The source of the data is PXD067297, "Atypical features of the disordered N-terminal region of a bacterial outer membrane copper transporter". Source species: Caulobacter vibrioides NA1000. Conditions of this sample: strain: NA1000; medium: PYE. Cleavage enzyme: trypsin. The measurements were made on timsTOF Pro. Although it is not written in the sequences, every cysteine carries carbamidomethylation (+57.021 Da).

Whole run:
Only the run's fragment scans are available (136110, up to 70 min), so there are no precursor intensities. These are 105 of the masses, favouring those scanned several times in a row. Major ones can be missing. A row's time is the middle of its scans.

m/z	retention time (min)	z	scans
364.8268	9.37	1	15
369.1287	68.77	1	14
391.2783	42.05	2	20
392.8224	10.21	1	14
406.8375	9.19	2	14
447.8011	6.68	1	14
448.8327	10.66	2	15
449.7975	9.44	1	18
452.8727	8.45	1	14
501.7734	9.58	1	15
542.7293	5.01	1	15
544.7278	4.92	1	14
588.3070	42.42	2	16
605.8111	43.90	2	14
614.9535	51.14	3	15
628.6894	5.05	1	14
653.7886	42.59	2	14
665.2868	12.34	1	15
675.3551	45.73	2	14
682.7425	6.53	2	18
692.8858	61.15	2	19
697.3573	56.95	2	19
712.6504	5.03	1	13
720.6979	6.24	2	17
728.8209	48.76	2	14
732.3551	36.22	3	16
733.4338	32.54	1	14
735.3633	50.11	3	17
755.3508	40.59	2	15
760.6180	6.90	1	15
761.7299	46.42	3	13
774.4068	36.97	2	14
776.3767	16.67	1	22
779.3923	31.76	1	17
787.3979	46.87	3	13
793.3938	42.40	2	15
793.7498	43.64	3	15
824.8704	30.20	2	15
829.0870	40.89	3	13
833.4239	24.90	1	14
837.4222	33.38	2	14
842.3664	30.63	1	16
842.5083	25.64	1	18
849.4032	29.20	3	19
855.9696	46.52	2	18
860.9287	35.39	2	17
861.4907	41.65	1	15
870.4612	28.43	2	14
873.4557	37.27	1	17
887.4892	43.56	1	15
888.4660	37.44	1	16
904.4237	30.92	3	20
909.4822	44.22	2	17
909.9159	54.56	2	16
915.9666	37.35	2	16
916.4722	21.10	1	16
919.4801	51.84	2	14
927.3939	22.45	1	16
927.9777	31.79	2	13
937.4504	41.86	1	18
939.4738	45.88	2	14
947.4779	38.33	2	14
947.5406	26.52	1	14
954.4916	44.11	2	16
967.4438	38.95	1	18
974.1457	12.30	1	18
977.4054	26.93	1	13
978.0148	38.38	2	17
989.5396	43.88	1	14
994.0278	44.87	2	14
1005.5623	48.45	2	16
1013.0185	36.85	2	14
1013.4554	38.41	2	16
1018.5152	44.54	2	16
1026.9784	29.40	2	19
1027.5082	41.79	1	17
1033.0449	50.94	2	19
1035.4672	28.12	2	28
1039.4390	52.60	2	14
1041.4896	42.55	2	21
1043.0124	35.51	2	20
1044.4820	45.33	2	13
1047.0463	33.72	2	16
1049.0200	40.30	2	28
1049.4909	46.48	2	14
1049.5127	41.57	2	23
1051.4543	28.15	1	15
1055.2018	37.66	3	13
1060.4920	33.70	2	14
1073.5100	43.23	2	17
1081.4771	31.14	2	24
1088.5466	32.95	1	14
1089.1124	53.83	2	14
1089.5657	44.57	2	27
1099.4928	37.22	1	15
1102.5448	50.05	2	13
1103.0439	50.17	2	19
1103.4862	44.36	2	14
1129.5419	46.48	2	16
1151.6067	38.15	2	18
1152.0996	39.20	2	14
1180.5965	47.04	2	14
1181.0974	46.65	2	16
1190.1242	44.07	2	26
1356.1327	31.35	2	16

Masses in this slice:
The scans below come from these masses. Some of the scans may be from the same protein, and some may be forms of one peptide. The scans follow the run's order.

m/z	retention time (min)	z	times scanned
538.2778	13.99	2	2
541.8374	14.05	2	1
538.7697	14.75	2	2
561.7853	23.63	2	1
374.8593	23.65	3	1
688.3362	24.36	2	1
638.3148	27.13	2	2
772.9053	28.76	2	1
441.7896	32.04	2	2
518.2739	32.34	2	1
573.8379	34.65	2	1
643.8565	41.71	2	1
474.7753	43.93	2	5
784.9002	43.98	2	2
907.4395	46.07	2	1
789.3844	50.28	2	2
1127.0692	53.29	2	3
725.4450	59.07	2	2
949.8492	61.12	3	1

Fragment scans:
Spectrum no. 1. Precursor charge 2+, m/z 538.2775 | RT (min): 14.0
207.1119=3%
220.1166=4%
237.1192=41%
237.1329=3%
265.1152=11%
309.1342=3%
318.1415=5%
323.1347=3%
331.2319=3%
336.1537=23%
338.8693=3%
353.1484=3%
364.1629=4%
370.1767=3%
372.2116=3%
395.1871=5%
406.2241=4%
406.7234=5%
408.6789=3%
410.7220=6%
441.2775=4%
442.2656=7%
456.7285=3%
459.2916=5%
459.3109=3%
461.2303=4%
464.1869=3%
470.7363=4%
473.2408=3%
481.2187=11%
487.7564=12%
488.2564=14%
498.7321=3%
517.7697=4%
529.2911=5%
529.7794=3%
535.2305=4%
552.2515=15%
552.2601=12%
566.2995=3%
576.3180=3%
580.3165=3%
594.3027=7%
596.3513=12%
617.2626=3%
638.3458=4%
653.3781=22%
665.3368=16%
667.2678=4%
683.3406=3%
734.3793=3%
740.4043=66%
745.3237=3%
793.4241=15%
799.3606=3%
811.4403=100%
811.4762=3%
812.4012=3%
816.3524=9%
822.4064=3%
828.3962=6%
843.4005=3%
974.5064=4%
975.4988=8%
Peptide matches: {"TYASGHQALK": 0.99}
Identified fragments:
237.1192 → a2
265.1152 → b2
309.1342 → b6^2
318.1415 → b3-18
331.2319 → y3
336.1537 → b3
364.1629 → b7-18^2
406.2241 → y8^2
408.6789 → b8^2
441.2775 → y4-18
442.2656 → y4-17
459.2916 → y4
487.7564 → y9^2
488.2564 → y9^2 M+1
596.3513 → y5
617.2626 → b6
653.3781 → y6
740.4043 → y7
745.3237 → b7
793.4241 → y8-18
811.4403 → y8
816.3524 → b8
974.5064 → y9

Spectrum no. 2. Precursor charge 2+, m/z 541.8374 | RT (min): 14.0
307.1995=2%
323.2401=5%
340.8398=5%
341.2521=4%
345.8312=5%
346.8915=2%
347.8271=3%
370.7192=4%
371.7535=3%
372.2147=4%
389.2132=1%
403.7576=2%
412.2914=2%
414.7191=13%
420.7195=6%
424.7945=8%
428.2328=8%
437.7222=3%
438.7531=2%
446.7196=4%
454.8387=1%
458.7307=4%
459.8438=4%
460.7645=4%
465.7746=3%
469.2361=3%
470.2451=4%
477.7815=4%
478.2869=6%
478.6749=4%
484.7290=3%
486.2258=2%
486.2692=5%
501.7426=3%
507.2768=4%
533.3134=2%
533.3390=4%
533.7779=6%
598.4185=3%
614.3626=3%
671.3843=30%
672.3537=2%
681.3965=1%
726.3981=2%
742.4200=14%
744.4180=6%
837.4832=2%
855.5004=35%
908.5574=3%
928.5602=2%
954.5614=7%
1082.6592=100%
Peptide matches: {"KVLAGKPVDR": 0.99}
Identified fragments:
323.2401 → b3-18
341.2521 → b3
389.2132 → y3
412.2914 → b4
469.2361 → y4-17
477.7815 → y9^2
486.2692 → y4
614.3626 → y5
671.3843 → y6
742.4200 → y7
837.4832 → y8-18
855.5004 → y8
908.5574 → b9
954.5614 → y9

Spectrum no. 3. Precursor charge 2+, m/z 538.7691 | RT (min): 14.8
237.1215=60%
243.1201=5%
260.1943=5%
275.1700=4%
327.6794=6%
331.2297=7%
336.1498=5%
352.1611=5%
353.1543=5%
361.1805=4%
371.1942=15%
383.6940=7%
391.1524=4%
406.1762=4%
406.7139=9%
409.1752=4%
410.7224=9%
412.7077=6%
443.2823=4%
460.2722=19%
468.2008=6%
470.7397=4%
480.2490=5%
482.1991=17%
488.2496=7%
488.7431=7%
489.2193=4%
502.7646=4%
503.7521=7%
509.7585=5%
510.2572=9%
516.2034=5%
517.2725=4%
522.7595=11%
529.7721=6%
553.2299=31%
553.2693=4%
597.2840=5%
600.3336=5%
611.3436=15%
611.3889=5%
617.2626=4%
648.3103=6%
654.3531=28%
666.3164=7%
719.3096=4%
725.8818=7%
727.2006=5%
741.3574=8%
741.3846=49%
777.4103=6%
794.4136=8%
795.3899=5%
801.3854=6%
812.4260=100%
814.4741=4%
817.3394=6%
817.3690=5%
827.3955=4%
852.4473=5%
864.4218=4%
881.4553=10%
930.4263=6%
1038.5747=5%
Relative to scan 1, this peptide measures about 0.98 Da heavier. Shared peaks include scan 1's b3, b6 and y3. Shifted by that mass, divided by the ion's charge: that scan's b8 to 817.3394, b8^2 to 409.1752, y4 to 460.2722, y6 to 654.3531, y7 to 741.3846.
Peptide matches: {"TYASGHQ[Deamidated]ALK": 0.99}
Identified fragments:
237.1215 → a2
260.1943 → y2
327.6794 → y6^2
331.2297 → y3
336.1498 → b3
353.1543 → internal ASGH
371.1942 → y7^2
406.7139 → y8^2
409.1752 → b8^2
460.2722 → y4
488.2496 → y9^2
617.2626 → b6
654.3531 → y6
741.3846 → y7
794.4136 → y8-18
795.3899 → y8-17
812.4260 → y8
817.3394 → b8
930.4263 → b9

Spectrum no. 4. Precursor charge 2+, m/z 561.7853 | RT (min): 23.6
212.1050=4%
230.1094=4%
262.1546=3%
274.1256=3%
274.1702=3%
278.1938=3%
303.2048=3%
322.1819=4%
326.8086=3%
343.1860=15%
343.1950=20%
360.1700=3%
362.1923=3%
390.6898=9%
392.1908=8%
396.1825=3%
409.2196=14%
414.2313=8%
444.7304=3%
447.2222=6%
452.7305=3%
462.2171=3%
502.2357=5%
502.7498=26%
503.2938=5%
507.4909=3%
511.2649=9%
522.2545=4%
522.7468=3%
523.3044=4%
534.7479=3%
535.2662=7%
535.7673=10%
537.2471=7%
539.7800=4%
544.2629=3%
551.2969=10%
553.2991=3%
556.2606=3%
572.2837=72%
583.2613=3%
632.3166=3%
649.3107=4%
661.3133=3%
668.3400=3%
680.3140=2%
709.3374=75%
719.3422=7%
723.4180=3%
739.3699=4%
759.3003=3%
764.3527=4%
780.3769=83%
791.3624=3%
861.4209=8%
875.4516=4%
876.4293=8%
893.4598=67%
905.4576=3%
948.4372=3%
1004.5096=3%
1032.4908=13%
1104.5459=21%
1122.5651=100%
Peptide matches: {"TQIAHYFSR": 0.99}
Identified fragments:
212.1050 → b2-18
230.1094 → b2
262.1546 → y2
343.1950 → b3
390.6898 → y6^2
392.1908 → y3-17
409.2196 → y3
414.2313 → b4
502.7498 → y8-17^2
511.2649 → y8^2
551.2969 → b5
572.2837 → y4
709.3374 → y5
780.3769 → y6
861.4209 → b7
875.4516 → y7-18
876.4293 → y7-17
893.4598 → y7
1004.5096 → y8-17
1122.5651 → precursor

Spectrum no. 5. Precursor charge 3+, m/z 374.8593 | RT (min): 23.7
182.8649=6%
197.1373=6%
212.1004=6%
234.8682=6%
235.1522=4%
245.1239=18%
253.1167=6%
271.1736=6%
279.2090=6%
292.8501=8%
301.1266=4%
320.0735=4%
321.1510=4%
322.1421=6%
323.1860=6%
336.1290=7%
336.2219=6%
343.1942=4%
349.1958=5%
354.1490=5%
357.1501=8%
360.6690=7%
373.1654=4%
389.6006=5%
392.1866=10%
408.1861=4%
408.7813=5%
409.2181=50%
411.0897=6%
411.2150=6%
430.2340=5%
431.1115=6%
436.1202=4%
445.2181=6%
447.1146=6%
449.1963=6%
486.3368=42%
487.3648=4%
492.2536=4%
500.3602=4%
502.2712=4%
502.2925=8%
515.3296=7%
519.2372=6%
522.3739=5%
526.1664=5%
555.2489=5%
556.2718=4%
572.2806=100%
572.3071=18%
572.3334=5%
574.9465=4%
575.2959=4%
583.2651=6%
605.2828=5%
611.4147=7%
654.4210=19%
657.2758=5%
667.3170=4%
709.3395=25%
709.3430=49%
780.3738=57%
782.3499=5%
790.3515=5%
Same neutral mass as scan 4, at another charge and at about the same time. Recurring here: that scan's b3, y3, y4, y5 and y6.
Peptide matches: {"TQIAHYFSR": 0.95}
Identified fragments:
212.1004 → b2-18
245.1239 → y2-17
301.1266 → internal HY
343.1942 → b3
392.1866 → y3-17
409.2181 → y3
519.2372 → internal AHYF
555.2489 → y4-17
572.2806 → y4
709.3430 → y5
780.3738 → y6

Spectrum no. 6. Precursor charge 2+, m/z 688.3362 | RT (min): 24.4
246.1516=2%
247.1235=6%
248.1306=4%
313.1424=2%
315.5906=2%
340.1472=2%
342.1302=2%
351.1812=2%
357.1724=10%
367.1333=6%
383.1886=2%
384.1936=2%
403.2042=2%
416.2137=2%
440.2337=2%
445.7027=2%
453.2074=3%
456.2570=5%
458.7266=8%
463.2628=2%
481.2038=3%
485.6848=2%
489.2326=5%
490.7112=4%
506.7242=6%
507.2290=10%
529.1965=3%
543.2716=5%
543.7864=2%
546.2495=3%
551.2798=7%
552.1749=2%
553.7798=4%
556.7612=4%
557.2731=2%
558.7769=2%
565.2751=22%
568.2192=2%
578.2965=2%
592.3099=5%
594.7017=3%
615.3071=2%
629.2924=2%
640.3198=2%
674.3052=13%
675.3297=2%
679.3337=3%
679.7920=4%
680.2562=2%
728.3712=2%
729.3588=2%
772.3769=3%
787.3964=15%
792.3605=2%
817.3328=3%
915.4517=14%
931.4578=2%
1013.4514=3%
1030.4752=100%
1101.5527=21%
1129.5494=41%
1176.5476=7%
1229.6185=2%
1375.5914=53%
Peptide matches: {"KGDTSGQLQDVVE": 0.99}
Identified fragments:
384.1936 → b4-18
489.2326 → b5
507.2290 → b10-17^2
546.2495 → b6
556.7612 → b11-17^2
565.2751 → b11^2
674.3052 → b7
679.3337 → precursor-18^2
787.3964 → b8
915.4517 → b9
1013.4514 → b10-17
1030.4752 → b10
1101.5527 → a11
1129.5494 → b11

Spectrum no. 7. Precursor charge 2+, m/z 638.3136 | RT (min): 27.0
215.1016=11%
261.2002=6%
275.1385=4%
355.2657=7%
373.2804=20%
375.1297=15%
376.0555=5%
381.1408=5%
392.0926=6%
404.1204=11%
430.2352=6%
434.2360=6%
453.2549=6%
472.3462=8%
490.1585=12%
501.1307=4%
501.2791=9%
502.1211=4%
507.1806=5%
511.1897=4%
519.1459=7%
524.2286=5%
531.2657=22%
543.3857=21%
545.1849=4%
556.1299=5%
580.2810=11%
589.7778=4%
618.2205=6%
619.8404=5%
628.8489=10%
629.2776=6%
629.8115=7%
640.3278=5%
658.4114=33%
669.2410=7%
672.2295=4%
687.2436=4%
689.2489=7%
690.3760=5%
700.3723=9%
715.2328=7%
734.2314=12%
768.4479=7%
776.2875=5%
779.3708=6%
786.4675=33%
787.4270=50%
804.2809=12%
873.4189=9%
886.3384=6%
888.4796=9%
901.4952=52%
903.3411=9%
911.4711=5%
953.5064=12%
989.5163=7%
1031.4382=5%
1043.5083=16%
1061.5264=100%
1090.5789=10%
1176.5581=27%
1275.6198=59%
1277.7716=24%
Peptide matches: {"VDCDQDAVLLK": 0.99}
Identified fragments:
215.1016 → b2
373.2804 → y3
375.1297 → b3
404.1204 → internal CDQ
472.3462 → y4
490.1585 → b4
519.1459 → internal DCDQ
531.2657 → y9^2
543.3857 → y5
618.2205 → b5
658.4114 → y6
715.2328 → b6-18
768.4479 → y7-18
776.2875 → a7
786.4675 → y7
804.2809 → b7
901.4952 → y8
903.3411 → b8
1043.5083 → y9-18
1061.5264 → y9
1176.5581 → y10
1275.6198 → precursor

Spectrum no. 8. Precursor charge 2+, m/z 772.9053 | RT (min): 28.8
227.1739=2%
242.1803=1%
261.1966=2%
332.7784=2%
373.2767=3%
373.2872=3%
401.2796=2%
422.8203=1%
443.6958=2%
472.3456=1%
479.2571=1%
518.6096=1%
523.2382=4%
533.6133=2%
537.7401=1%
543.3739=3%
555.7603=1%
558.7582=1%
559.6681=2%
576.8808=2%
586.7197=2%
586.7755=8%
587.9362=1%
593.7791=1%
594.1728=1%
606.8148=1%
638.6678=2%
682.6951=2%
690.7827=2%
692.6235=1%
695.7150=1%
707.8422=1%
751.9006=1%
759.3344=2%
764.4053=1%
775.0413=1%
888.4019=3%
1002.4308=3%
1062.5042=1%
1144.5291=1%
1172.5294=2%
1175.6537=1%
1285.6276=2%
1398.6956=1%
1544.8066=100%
Against scan 7, the neutral mass is about 269.18 Da heavier. The peaks in common include scan 7's y3, y4 and y5. Shifted by that mass: scan 7's b4 to 759.3344 (b6 here), b8 to 1172.5294 (b10 here).
Peptide matches: {"LRVDCDQDAVLLK": 0.85}
Identified fragments:
373.2767 → y3
472.3456 → y4
543.3739 → y5
586.7755 → b10^2
707.8422 → y12-17^2
759.3344 → b6
764.4053 → precursor-17^2
1002.4308 → b8
1144.5291 → a10
1172.5294 → b10
1285.6276 → b11
1398.6956 → b12
1544.8066 → precursor

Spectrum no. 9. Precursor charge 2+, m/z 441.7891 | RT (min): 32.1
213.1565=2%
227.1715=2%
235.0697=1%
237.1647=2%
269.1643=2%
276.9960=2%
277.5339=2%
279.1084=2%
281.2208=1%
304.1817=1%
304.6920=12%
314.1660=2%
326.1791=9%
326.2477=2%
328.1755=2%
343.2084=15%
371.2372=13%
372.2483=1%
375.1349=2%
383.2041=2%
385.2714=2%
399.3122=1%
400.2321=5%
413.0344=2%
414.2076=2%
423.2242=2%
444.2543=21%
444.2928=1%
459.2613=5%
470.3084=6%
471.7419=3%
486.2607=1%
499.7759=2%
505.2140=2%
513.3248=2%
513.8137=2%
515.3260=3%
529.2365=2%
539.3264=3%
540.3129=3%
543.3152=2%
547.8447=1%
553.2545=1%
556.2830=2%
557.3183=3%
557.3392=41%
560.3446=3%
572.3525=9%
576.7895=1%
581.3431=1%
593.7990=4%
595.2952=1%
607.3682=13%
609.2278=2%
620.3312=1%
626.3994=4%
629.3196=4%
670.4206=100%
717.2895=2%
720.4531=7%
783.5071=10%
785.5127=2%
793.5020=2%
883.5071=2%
Peptide matches: {"VLLITPAR": 0.99}
Identified fragments:
213.1565 → b2
326.1791 → y3-17
326.2477 → b3
343.2084 → y3
444.2543 → y4
539.3264 → y5-18
540.3129 → y5-17
557.3392 → y5
670.4206 → y6
783.5071 → y7

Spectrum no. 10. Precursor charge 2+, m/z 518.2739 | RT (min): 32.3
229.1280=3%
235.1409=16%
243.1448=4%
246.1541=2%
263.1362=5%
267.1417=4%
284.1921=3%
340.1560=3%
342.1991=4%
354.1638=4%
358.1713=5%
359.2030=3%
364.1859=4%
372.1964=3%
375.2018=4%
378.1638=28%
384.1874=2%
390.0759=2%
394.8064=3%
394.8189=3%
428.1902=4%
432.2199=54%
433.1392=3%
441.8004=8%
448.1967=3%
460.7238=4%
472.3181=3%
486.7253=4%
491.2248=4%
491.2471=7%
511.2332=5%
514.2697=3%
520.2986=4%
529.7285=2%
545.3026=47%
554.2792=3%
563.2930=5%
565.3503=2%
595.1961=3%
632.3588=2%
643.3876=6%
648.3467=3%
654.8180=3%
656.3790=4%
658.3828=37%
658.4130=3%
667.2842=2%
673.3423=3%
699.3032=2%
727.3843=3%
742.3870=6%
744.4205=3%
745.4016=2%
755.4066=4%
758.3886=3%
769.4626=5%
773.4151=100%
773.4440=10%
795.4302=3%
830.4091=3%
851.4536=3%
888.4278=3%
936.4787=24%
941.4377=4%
Peptide matches: {"VYDLLGEAR": 0.99}
Identified fragments:
229.1280 → y2-17
235.1409 → a2
246.1541 → y2
263.1362 → b2
342.1991 → internal DLL
358.1713 → y3-17
375.2018 → y3
378.1638 → b3
432.2199 → y4
491.2471 → b4
545.3026 → y5
658.3828 → y6
755.4066 → y7-18
773.4151 → y7
936.4787 → y8

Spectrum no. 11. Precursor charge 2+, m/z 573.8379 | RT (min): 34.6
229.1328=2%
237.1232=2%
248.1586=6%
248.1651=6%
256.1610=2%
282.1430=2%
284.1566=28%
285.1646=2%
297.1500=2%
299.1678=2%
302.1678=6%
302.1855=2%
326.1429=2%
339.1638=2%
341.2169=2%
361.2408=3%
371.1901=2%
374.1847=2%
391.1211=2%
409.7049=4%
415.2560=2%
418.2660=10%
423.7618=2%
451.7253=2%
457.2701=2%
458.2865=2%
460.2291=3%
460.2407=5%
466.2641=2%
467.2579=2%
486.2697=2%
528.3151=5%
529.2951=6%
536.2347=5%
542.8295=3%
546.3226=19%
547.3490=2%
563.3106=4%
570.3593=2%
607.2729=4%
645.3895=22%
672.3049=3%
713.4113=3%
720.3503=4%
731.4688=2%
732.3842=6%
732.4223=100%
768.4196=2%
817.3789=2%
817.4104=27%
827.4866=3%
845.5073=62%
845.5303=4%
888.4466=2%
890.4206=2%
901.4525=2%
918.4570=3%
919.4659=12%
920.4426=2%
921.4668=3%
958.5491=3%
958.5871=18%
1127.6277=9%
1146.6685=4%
Peptide matches: {"TSIISVQGLTK": 0.99}
Identified fragments:
248.1586 → y2
284.1566 → b3-18
299.1678 → internal QGL
302.1678 → b3
361.2408 → y3
415.2560 → b4
418.2660 → y4
528.3151 → y5-18
529.2951 → y5-17
546.3226 → y5
645.3895 → y6
732.4223 → y7
768.4196 → b8-18
827.4866 → y8-18
845.5073 → y8
958.5871 → y9
1146.6685 → precursor

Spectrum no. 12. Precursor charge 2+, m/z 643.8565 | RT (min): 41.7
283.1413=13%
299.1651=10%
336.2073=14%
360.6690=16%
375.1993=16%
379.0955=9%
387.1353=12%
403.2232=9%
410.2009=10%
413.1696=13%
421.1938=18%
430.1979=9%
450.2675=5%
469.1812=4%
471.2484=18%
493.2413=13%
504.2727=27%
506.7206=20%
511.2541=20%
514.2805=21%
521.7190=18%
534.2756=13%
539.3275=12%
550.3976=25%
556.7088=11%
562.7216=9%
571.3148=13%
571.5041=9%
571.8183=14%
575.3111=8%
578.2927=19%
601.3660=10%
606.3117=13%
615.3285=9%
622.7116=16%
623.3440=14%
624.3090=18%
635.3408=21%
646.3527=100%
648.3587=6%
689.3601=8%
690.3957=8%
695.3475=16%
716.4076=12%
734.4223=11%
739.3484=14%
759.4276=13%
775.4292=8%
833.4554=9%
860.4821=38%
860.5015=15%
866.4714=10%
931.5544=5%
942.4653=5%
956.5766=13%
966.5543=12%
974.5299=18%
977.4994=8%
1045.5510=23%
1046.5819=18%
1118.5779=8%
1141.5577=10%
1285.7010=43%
Peptide matches: {"GALANTIAATLDR": 0.99}
Identified fragments:
403.2232 → y3
410.2009 → b5-17
504.2727 → y4
511.2541 → b6-17
514.2805 → y10-18^2
571.3148 → y11-17^2
571.8183 → y11-17^2 M+1
575.3111 → y5
623.3440 → b7-18
635.3408 → precursor-17^2
646.3527 → y6
759.4276 → y7
860.4821 → y8
866.4714 → b10-18
974.5299 → y9
1045.5510 → y10

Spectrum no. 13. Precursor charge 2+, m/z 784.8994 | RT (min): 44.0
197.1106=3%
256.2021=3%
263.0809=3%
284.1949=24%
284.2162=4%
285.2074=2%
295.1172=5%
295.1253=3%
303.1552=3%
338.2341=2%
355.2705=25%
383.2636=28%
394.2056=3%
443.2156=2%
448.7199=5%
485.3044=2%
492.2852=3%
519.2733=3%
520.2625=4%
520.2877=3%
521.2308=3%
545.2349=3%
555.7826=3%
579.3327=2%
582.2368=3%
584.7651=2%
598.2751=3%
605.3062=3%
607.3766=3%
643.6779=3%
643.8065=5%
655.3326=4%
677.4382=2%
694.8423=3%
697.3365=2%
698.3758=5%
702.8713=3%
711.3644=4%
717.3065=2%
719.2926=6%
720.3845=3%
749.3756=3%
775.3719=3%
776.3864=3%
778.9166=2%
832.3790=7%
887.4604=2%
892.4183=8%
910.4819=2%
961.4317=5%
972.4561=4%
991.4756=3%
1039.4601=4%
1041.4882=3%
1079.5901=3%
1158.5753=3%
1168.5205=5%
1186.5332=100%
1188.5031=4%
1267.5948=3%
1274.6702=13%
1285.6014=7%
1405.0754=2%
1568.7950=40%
Peptide matches: {"IGLVPQELHTDAFE": 0.99}
Identified fragments:
256.2021 → a3
284.1949 → b3
295.1253 → y2
355.2705 → a4
383.2636 → b4
545.2349 → y9^2
582.2368 → y5
584.7651 → y10-18^2
711.3644 → b13^2
719.2926 → y6
720.3845 → b7-17
776.3864 → precursor-17^2
832.3790 → y7
961.4317 → y8
1168.5205 → y10-18
1186.5332 → y10
1267.5948 → y11-18
1274.6702 → b12
1285.6014 → y11
1568.7950 → precursor

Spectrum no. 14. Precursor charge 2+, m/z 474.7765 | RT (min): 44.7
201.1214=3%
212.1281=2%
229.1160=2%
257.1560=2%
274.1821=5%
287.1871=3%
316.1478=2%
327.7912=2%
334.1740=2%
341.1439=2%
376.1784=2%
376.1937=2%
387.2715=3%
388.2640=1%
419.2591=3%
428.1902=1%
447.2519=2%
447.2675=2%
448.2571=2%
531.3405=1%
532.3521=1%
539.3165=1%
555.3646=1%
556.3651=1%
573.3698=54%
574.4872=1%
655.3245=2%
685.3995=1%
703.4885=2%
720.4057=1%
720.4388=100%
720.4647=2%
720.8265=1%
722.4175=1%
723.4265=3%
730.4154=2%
Peptide matches: {"DIFVSLVR": 0.85}
Identified fragments:
201.1214 → a2
229.1160 → b2
257.1560 → y2-17
274.1821 → y2
287.1871 → y5^2
334.1740 → internal FVS
376.1937 → b3
387.2715 → y3
555.3646 → y5-18
573.3698 → y5
720.4388 → y6

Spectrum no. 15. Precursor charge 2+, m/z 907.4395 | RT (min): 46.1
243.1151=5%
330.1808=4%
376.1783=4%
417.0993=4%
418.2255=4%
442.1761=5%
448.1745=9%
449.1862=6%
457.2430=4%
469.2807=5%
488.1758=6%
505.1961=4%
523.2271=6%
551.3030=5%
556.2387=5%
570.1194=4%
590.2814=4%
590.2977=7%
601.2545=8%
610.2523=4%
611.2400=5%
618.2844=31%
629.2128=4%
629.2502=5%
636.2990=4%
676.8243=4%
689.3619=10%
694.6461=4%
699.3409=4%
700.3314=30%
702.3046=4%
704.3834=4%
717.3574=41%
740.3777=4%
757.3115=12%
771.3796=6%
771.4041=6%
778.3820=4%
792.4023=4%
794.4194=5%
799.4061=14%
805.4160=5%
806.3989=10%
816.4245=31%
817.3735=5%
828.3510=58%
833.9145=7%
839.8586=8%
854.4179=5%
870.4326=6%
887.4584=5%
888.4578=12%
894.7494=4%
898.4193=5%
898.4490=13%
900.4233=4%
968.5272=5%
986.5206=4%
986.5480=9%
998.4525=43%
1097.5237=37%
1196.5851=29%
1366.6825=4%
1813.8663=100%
Peptide matches: {"FNADGLVVAVAQHADTGE": 0.98}
Identified fragments:
448.1745 → b4
488.1758 → b5-17
505.1961 → b5
590.2814 → y12-17^2
601.2545 → b6-17
611.2400 → y6-18
618.2844 → b6
629.2502 → y6
689.3619 → a7
699.3409 → b7-18
700.3314 → b7-17
717.3574 → b7
757.3115 → y7
799.4061 → b8-17
805.4160 → b16^2
816.4245 → b8
828.3510 → y8
833.9145 → b17^2
870.4326 → b9-17
887.4584 → b9
898.4193 → precursor-18^2
968.5272 → b10-18
986.5206 → b10
998.4525 → y10
1097.5237 → y11
1196.5851 → y12
1366.6825 → y14
1813.8663 → precursor

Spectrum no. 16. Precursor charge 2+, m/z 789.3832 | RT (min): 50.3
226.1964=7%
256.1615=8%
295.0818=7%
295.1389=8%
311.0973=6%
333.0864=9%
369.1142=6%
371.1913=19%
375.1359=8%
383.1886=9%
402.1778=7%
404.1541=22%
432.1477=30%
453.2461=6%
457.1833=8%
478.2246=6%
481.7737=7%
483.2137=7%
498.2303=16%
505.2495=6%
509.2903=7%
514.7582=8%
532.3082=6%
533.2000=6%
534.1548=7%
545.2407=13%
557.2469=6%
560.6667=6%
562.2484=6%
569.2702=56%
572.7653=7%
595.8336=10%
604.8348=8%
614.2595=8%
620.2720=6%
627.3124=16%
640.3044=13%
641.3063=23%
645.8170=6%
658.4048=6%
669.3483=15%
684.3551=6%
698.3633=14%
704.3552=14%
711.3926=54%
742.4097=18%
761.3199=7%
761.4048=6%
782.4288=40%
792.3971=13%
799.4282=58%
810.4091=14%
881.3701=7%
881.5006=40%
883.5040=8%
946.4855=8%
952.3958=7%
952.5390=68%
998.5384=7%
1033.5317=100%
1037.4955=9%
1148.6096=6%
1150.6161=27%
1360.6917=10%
Peptide matches: {"GCDVISFGLDEIPR": 0.99}
Identified fragments:
333.0864 → b3
432.1477 → b4
545.2407 → b5
614.2595 → b6-18
742.4097 → y6
761.3199 → b7-18
799.4282 → y7
946.4855 → y8
1033.5317 → y9
1360.6917 → y12

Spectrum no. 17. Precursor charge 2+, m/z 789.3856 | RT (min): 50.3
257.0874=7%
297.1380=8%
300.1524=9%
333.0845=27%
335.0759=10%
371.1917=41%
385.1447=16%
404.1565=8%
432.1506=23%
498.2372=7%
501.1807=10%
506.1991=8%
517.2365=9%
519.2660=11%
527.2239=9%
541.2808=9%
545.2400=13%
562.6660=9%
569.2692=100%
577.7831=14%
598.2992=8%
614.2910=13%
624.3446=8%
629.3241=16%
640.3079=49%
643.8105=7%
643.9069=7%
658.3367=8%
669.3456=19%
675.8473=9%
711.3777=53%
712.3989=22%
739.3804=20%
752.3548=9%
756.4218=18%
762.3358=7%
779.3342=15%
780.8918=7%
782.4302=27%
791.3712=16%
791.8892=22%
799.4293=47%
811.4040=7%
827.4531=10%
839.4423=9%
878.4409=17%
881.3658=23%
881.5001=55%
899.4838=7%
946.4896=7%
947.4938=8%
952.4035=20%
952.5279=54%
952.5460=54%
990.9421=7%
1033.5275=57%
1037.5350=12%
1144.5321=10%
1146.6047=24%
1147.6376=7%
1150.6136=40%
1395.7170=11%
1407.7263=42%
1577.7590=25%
The same precursor as scan 16 and at about the same time. Recurring here: that scan's b3, b4, b5, y7, y8 and y9.
Peptide matches: {"GCDVISFGLDEIPR": 0.90}
Identified fragments:
333.0845 → b3
404.1565 → a4
432.1506 → b4
527.2239 → b5-18
545.2400 → b5
629.3241 → y5
752.3548 → y13-17^2
779.3342 → b7
799.4293 → y7
946.4896 → y8
947.4938 → y8 M+1
1033.5275 → y9
1146.6047 → y10
1577.7590 → precursor

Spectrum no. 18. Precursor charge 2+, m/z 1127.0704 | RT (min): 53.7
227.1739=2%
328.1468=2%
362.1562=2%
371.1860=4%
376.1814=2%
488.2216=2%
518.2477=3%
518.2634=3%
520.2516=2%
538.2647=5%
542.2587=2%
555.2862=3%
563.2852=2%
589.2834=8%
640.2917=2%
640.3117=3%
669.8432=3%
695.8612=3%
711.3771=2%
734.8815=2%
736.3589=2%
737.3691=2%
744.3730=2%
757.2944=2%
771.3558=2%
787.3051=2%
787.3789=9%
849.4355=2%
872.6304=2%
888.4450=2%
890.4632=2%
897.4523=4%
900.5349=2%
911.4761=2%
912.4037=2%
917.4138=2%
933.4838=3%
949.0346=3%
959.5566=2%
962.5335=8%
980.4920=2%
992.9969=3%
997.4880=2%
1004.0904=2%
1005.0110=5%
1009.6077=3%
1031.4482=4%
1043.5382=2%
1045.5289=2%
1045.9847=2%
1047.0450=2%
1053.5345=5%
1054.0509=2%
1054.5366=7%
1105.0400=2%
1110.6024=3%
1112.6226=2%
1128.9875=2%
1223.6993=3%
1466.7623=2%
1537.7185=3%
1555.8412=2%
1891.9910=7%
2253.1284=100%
Peptide matches: {"ALSHEPTILFLDEPTAGVDVE": 0.99}
Identified fragments:
362.1562 → y3
518.2477 → y5
520.2516 → b5-18
538.2647 → b5
589.2834 → y6
736.3589 → b7
787.3789 → y8
849.4355 → b8
962.5335 → b9
1031.4482 → y10
1053.5345 → b20^2
1466.7623 → b13
1891.9910 → b18
2253.1284 → precursor

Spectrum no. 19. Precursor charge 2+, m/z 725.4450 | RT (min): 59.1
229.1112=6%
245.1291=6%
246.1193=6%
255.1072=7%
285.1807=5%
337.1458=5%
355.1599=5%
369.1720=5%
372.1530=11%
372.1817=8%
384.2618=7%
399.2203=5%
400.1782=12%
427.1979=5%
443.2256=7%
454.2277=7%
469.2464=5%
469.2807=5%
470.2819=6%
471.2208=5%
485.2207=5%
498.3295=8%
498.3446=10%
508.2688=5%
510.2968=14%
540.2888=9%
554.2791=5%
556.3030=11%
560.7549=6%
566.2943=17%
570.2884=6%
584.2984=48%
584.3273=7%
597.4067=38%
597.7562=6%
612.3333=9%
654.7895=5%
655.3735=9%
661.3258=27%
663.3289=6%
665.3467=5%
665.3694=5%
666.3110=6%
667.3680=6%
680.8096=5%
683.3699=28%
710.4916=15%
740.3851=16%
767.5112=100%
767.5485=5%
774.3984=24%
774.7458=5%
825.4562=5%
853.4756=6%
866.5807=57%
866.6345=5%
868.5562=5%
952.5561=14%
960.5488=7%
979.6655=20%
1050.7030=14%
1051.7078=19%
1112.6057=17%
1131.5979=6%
Peptide matches: {"GDGAVALVGLVPLLR": 0.99}
Identified fragments:
384.2618 → y7^2
400.1782 → b5
443.2256 → a6
471.2208 → b6
498.3446 → y4
566.2943 → b7-18
584.2984 → b7
597.4067 → y5
655.3735 → a8
683.3699 → b8
710.4916 → y6
740.3851 → b9
767.5112 → y7
853.4756 → b10
866.5807 → y8
952.5561 → b11
979.6655 → y9
1050.7030 → y10

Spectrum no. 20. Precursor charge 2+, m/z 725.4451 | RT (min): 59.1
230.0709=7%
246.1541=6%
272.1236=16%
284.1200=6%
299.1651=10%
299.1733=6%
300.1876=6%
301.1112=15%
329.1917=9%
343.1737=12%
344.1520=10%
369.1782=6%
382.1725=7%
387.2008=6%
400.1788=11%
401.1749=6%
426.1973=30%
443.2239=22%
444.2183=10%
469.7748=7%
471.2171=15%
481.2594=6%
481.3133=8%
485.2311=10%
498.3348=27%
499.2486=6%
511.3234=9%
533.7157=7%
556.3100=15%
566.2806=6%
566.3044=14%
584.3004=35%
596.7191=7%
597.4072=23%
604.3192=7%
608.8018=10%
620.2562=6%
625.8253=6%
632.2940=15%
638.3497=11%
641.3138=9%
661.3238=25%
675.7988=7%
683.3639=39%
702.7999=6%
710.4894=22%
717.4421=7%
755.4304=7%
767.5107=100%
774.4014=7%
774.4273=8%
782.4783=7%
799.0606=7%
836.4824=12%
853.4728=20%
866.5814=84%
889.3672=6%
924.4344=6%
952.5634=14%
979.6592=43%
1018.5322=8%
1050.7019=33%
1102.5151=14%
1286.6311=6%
The same precursor as scan 19 and at about the same time. Recurring here: that scan's b11, y4, y5, y6, y7, y8, y9 and y10.
Peptide matches: {"GDGAVALVGLVPLLR": 0.99}
Identified fragments:
301.1112 → b4
382.1725 → b5-18
400.1788 → b5
443.2239 → a6
471.2171 → b6
481.3133 → y4-17
498.3348 → y4
556.3100 → a7
566.3044 → b7-18
584.3004 → b7
597.4072 → y5
683.3639 → b8
710.4894 → y6
767.5107 → y7
853.4728 → b10
866.5814 → y8
952.5634 → b11
979.6592 → y9
1050.7019 → y10

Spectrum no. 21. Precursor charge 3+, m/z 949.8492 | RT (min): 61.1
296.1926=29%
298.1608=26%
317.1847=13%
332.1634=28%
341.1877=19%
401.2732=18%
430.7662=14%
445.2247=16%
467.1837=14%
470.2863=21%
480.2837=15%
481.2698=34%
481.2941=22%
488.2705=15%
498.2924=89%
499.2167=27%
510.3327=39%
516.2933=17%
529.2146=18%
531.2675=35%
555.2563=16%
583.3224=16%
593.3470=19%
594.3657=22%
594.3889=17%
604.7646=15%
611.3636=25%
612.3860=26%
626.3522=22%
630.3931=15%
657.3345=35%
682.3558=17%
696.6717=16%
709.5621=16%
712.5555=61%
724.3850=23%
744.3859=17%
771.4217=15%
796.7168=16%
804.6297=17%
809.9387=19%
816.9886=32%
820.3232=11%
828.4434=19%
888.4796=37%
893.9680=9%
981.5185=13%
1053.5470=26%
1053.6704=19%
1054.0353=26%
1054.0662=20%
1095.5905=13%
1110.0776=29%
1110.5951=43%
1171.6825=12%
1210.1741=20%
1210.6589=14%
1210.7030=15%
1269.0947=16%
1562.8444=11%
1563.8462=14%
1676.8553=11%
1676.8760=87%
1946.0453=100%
Peptide matches: {"TTLISIICGIVNPSQGVILADGHDVVR": 0.90}
Identified fragments:
498.2924 → b5-18
516.2933 → b5
682.3558 → y6
724.3850 → y14-18^2
888.4796 → y17^2
981.5185 → y9
1053.5470 → y20^2
1110.0776 → y21^2
1171.6825 → b11
1562.8444 → y15
1563.8462 → y15 M+1
1676.8760 → y16
1946.0453 → y19

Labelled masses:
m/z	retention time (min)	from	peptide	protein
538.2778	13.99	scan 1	TYASGHQALK	ABC transporter ATP-binding protein (A0A0H3CCD9)
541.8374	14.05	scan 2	KVLAGKPVDR	Protein NO VEIN C-terminal domain-containing protein (A0A0H3C6F8)
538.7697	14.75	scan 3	TYASGHQ[Deamidated]ALK	ABC transporter ATP-binding protein (A0A0H3CCD9)
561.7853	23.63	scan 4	TQIAHYFSR	hisI
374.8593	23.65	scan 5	TQIAHYFSR	hisI
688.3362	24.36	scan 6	KGDTSGQLQDVVE	hisI
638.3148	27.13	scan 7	VDCDQDAVLLK	hisI
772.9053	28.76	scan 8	LRVDCDQDAVLLK	hisI
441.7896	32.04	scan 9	VLLITPAR	dTDP-4-dehydrorhamnose 3,5-epimerase (A0A0H3CD10)
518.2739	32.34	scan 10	VYDLLGEAR	Protein NO VEIN C-terminal domain-containing protein (A0A0H3C6F8)
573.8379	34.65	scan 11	TSIISVQGLTK	ABC transporter ATP-binding protein (A0A0H3CCD9)
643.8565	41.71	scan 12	GALANTIAATLDR	GumN superfamily protein (A0A0H3C655)
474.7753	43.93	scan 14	DIFVSLVR	ABC transporter ATP-binding protein (A0A0H3CCD9)
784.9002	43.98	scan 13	IGLVPQELHTDAFE	ABC transporter ATP-binding protein (A0A0H3CCD9)
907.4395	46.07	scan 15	FNADGLVVAVAQHADTGE	hisI
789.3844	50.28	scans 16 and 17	GCDVISFGLDEIPR	Protein NO VEIN C-terminal domain-containing protein (A0A0H3C6F8)
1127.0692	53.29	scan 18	ALSHEPTILFLDEPTAGVDVE	ABC transporter ATP-binding protein (A0A0H3CCD9)
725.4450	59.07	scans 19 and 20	GDGAVALVGLVPLLR	GumN superfamily protein (A0A0H3C655)
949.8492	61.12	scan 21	TTLISIICGIVNPSQGVILADGHDVVR	ABC transporter ATP-binding protein (A0A0H3CCD9)

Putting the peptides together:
- Scans 1, 3, 11, 13, 14, 18 and 21: 6 peptides of ABC transporter ATP-binding protein (CCNA_03483, A0A0H3CCD9). These scans cover residues 8-28, 51-77, 86-99, 154-174 and 304-311 of its 314 residues.
- Scans 2, 10, 16 and 17: 3 peptides of Protein NO VEIN C-terminal domain-containing protein (CCNA_01081, A0A0H3C6F8). These scans cover residues 28-37, 192-205 and 242-250 of its 259 residues.
- Scans 4, 5, 6, 7, 8 and 15: 5 peptides of Phosphoribosyl-AMP cyclohydrolase (hisI, B8GZS0). These scans cover residues 25-42, 60-68 and 76-101 of its 139 residues.
- Scans 12, 19 and 20: 2 peptides of GumN superfamily protein (CCNA_00734, A0A0H3C655). These scans cover residues 250-277 of its 302 residues.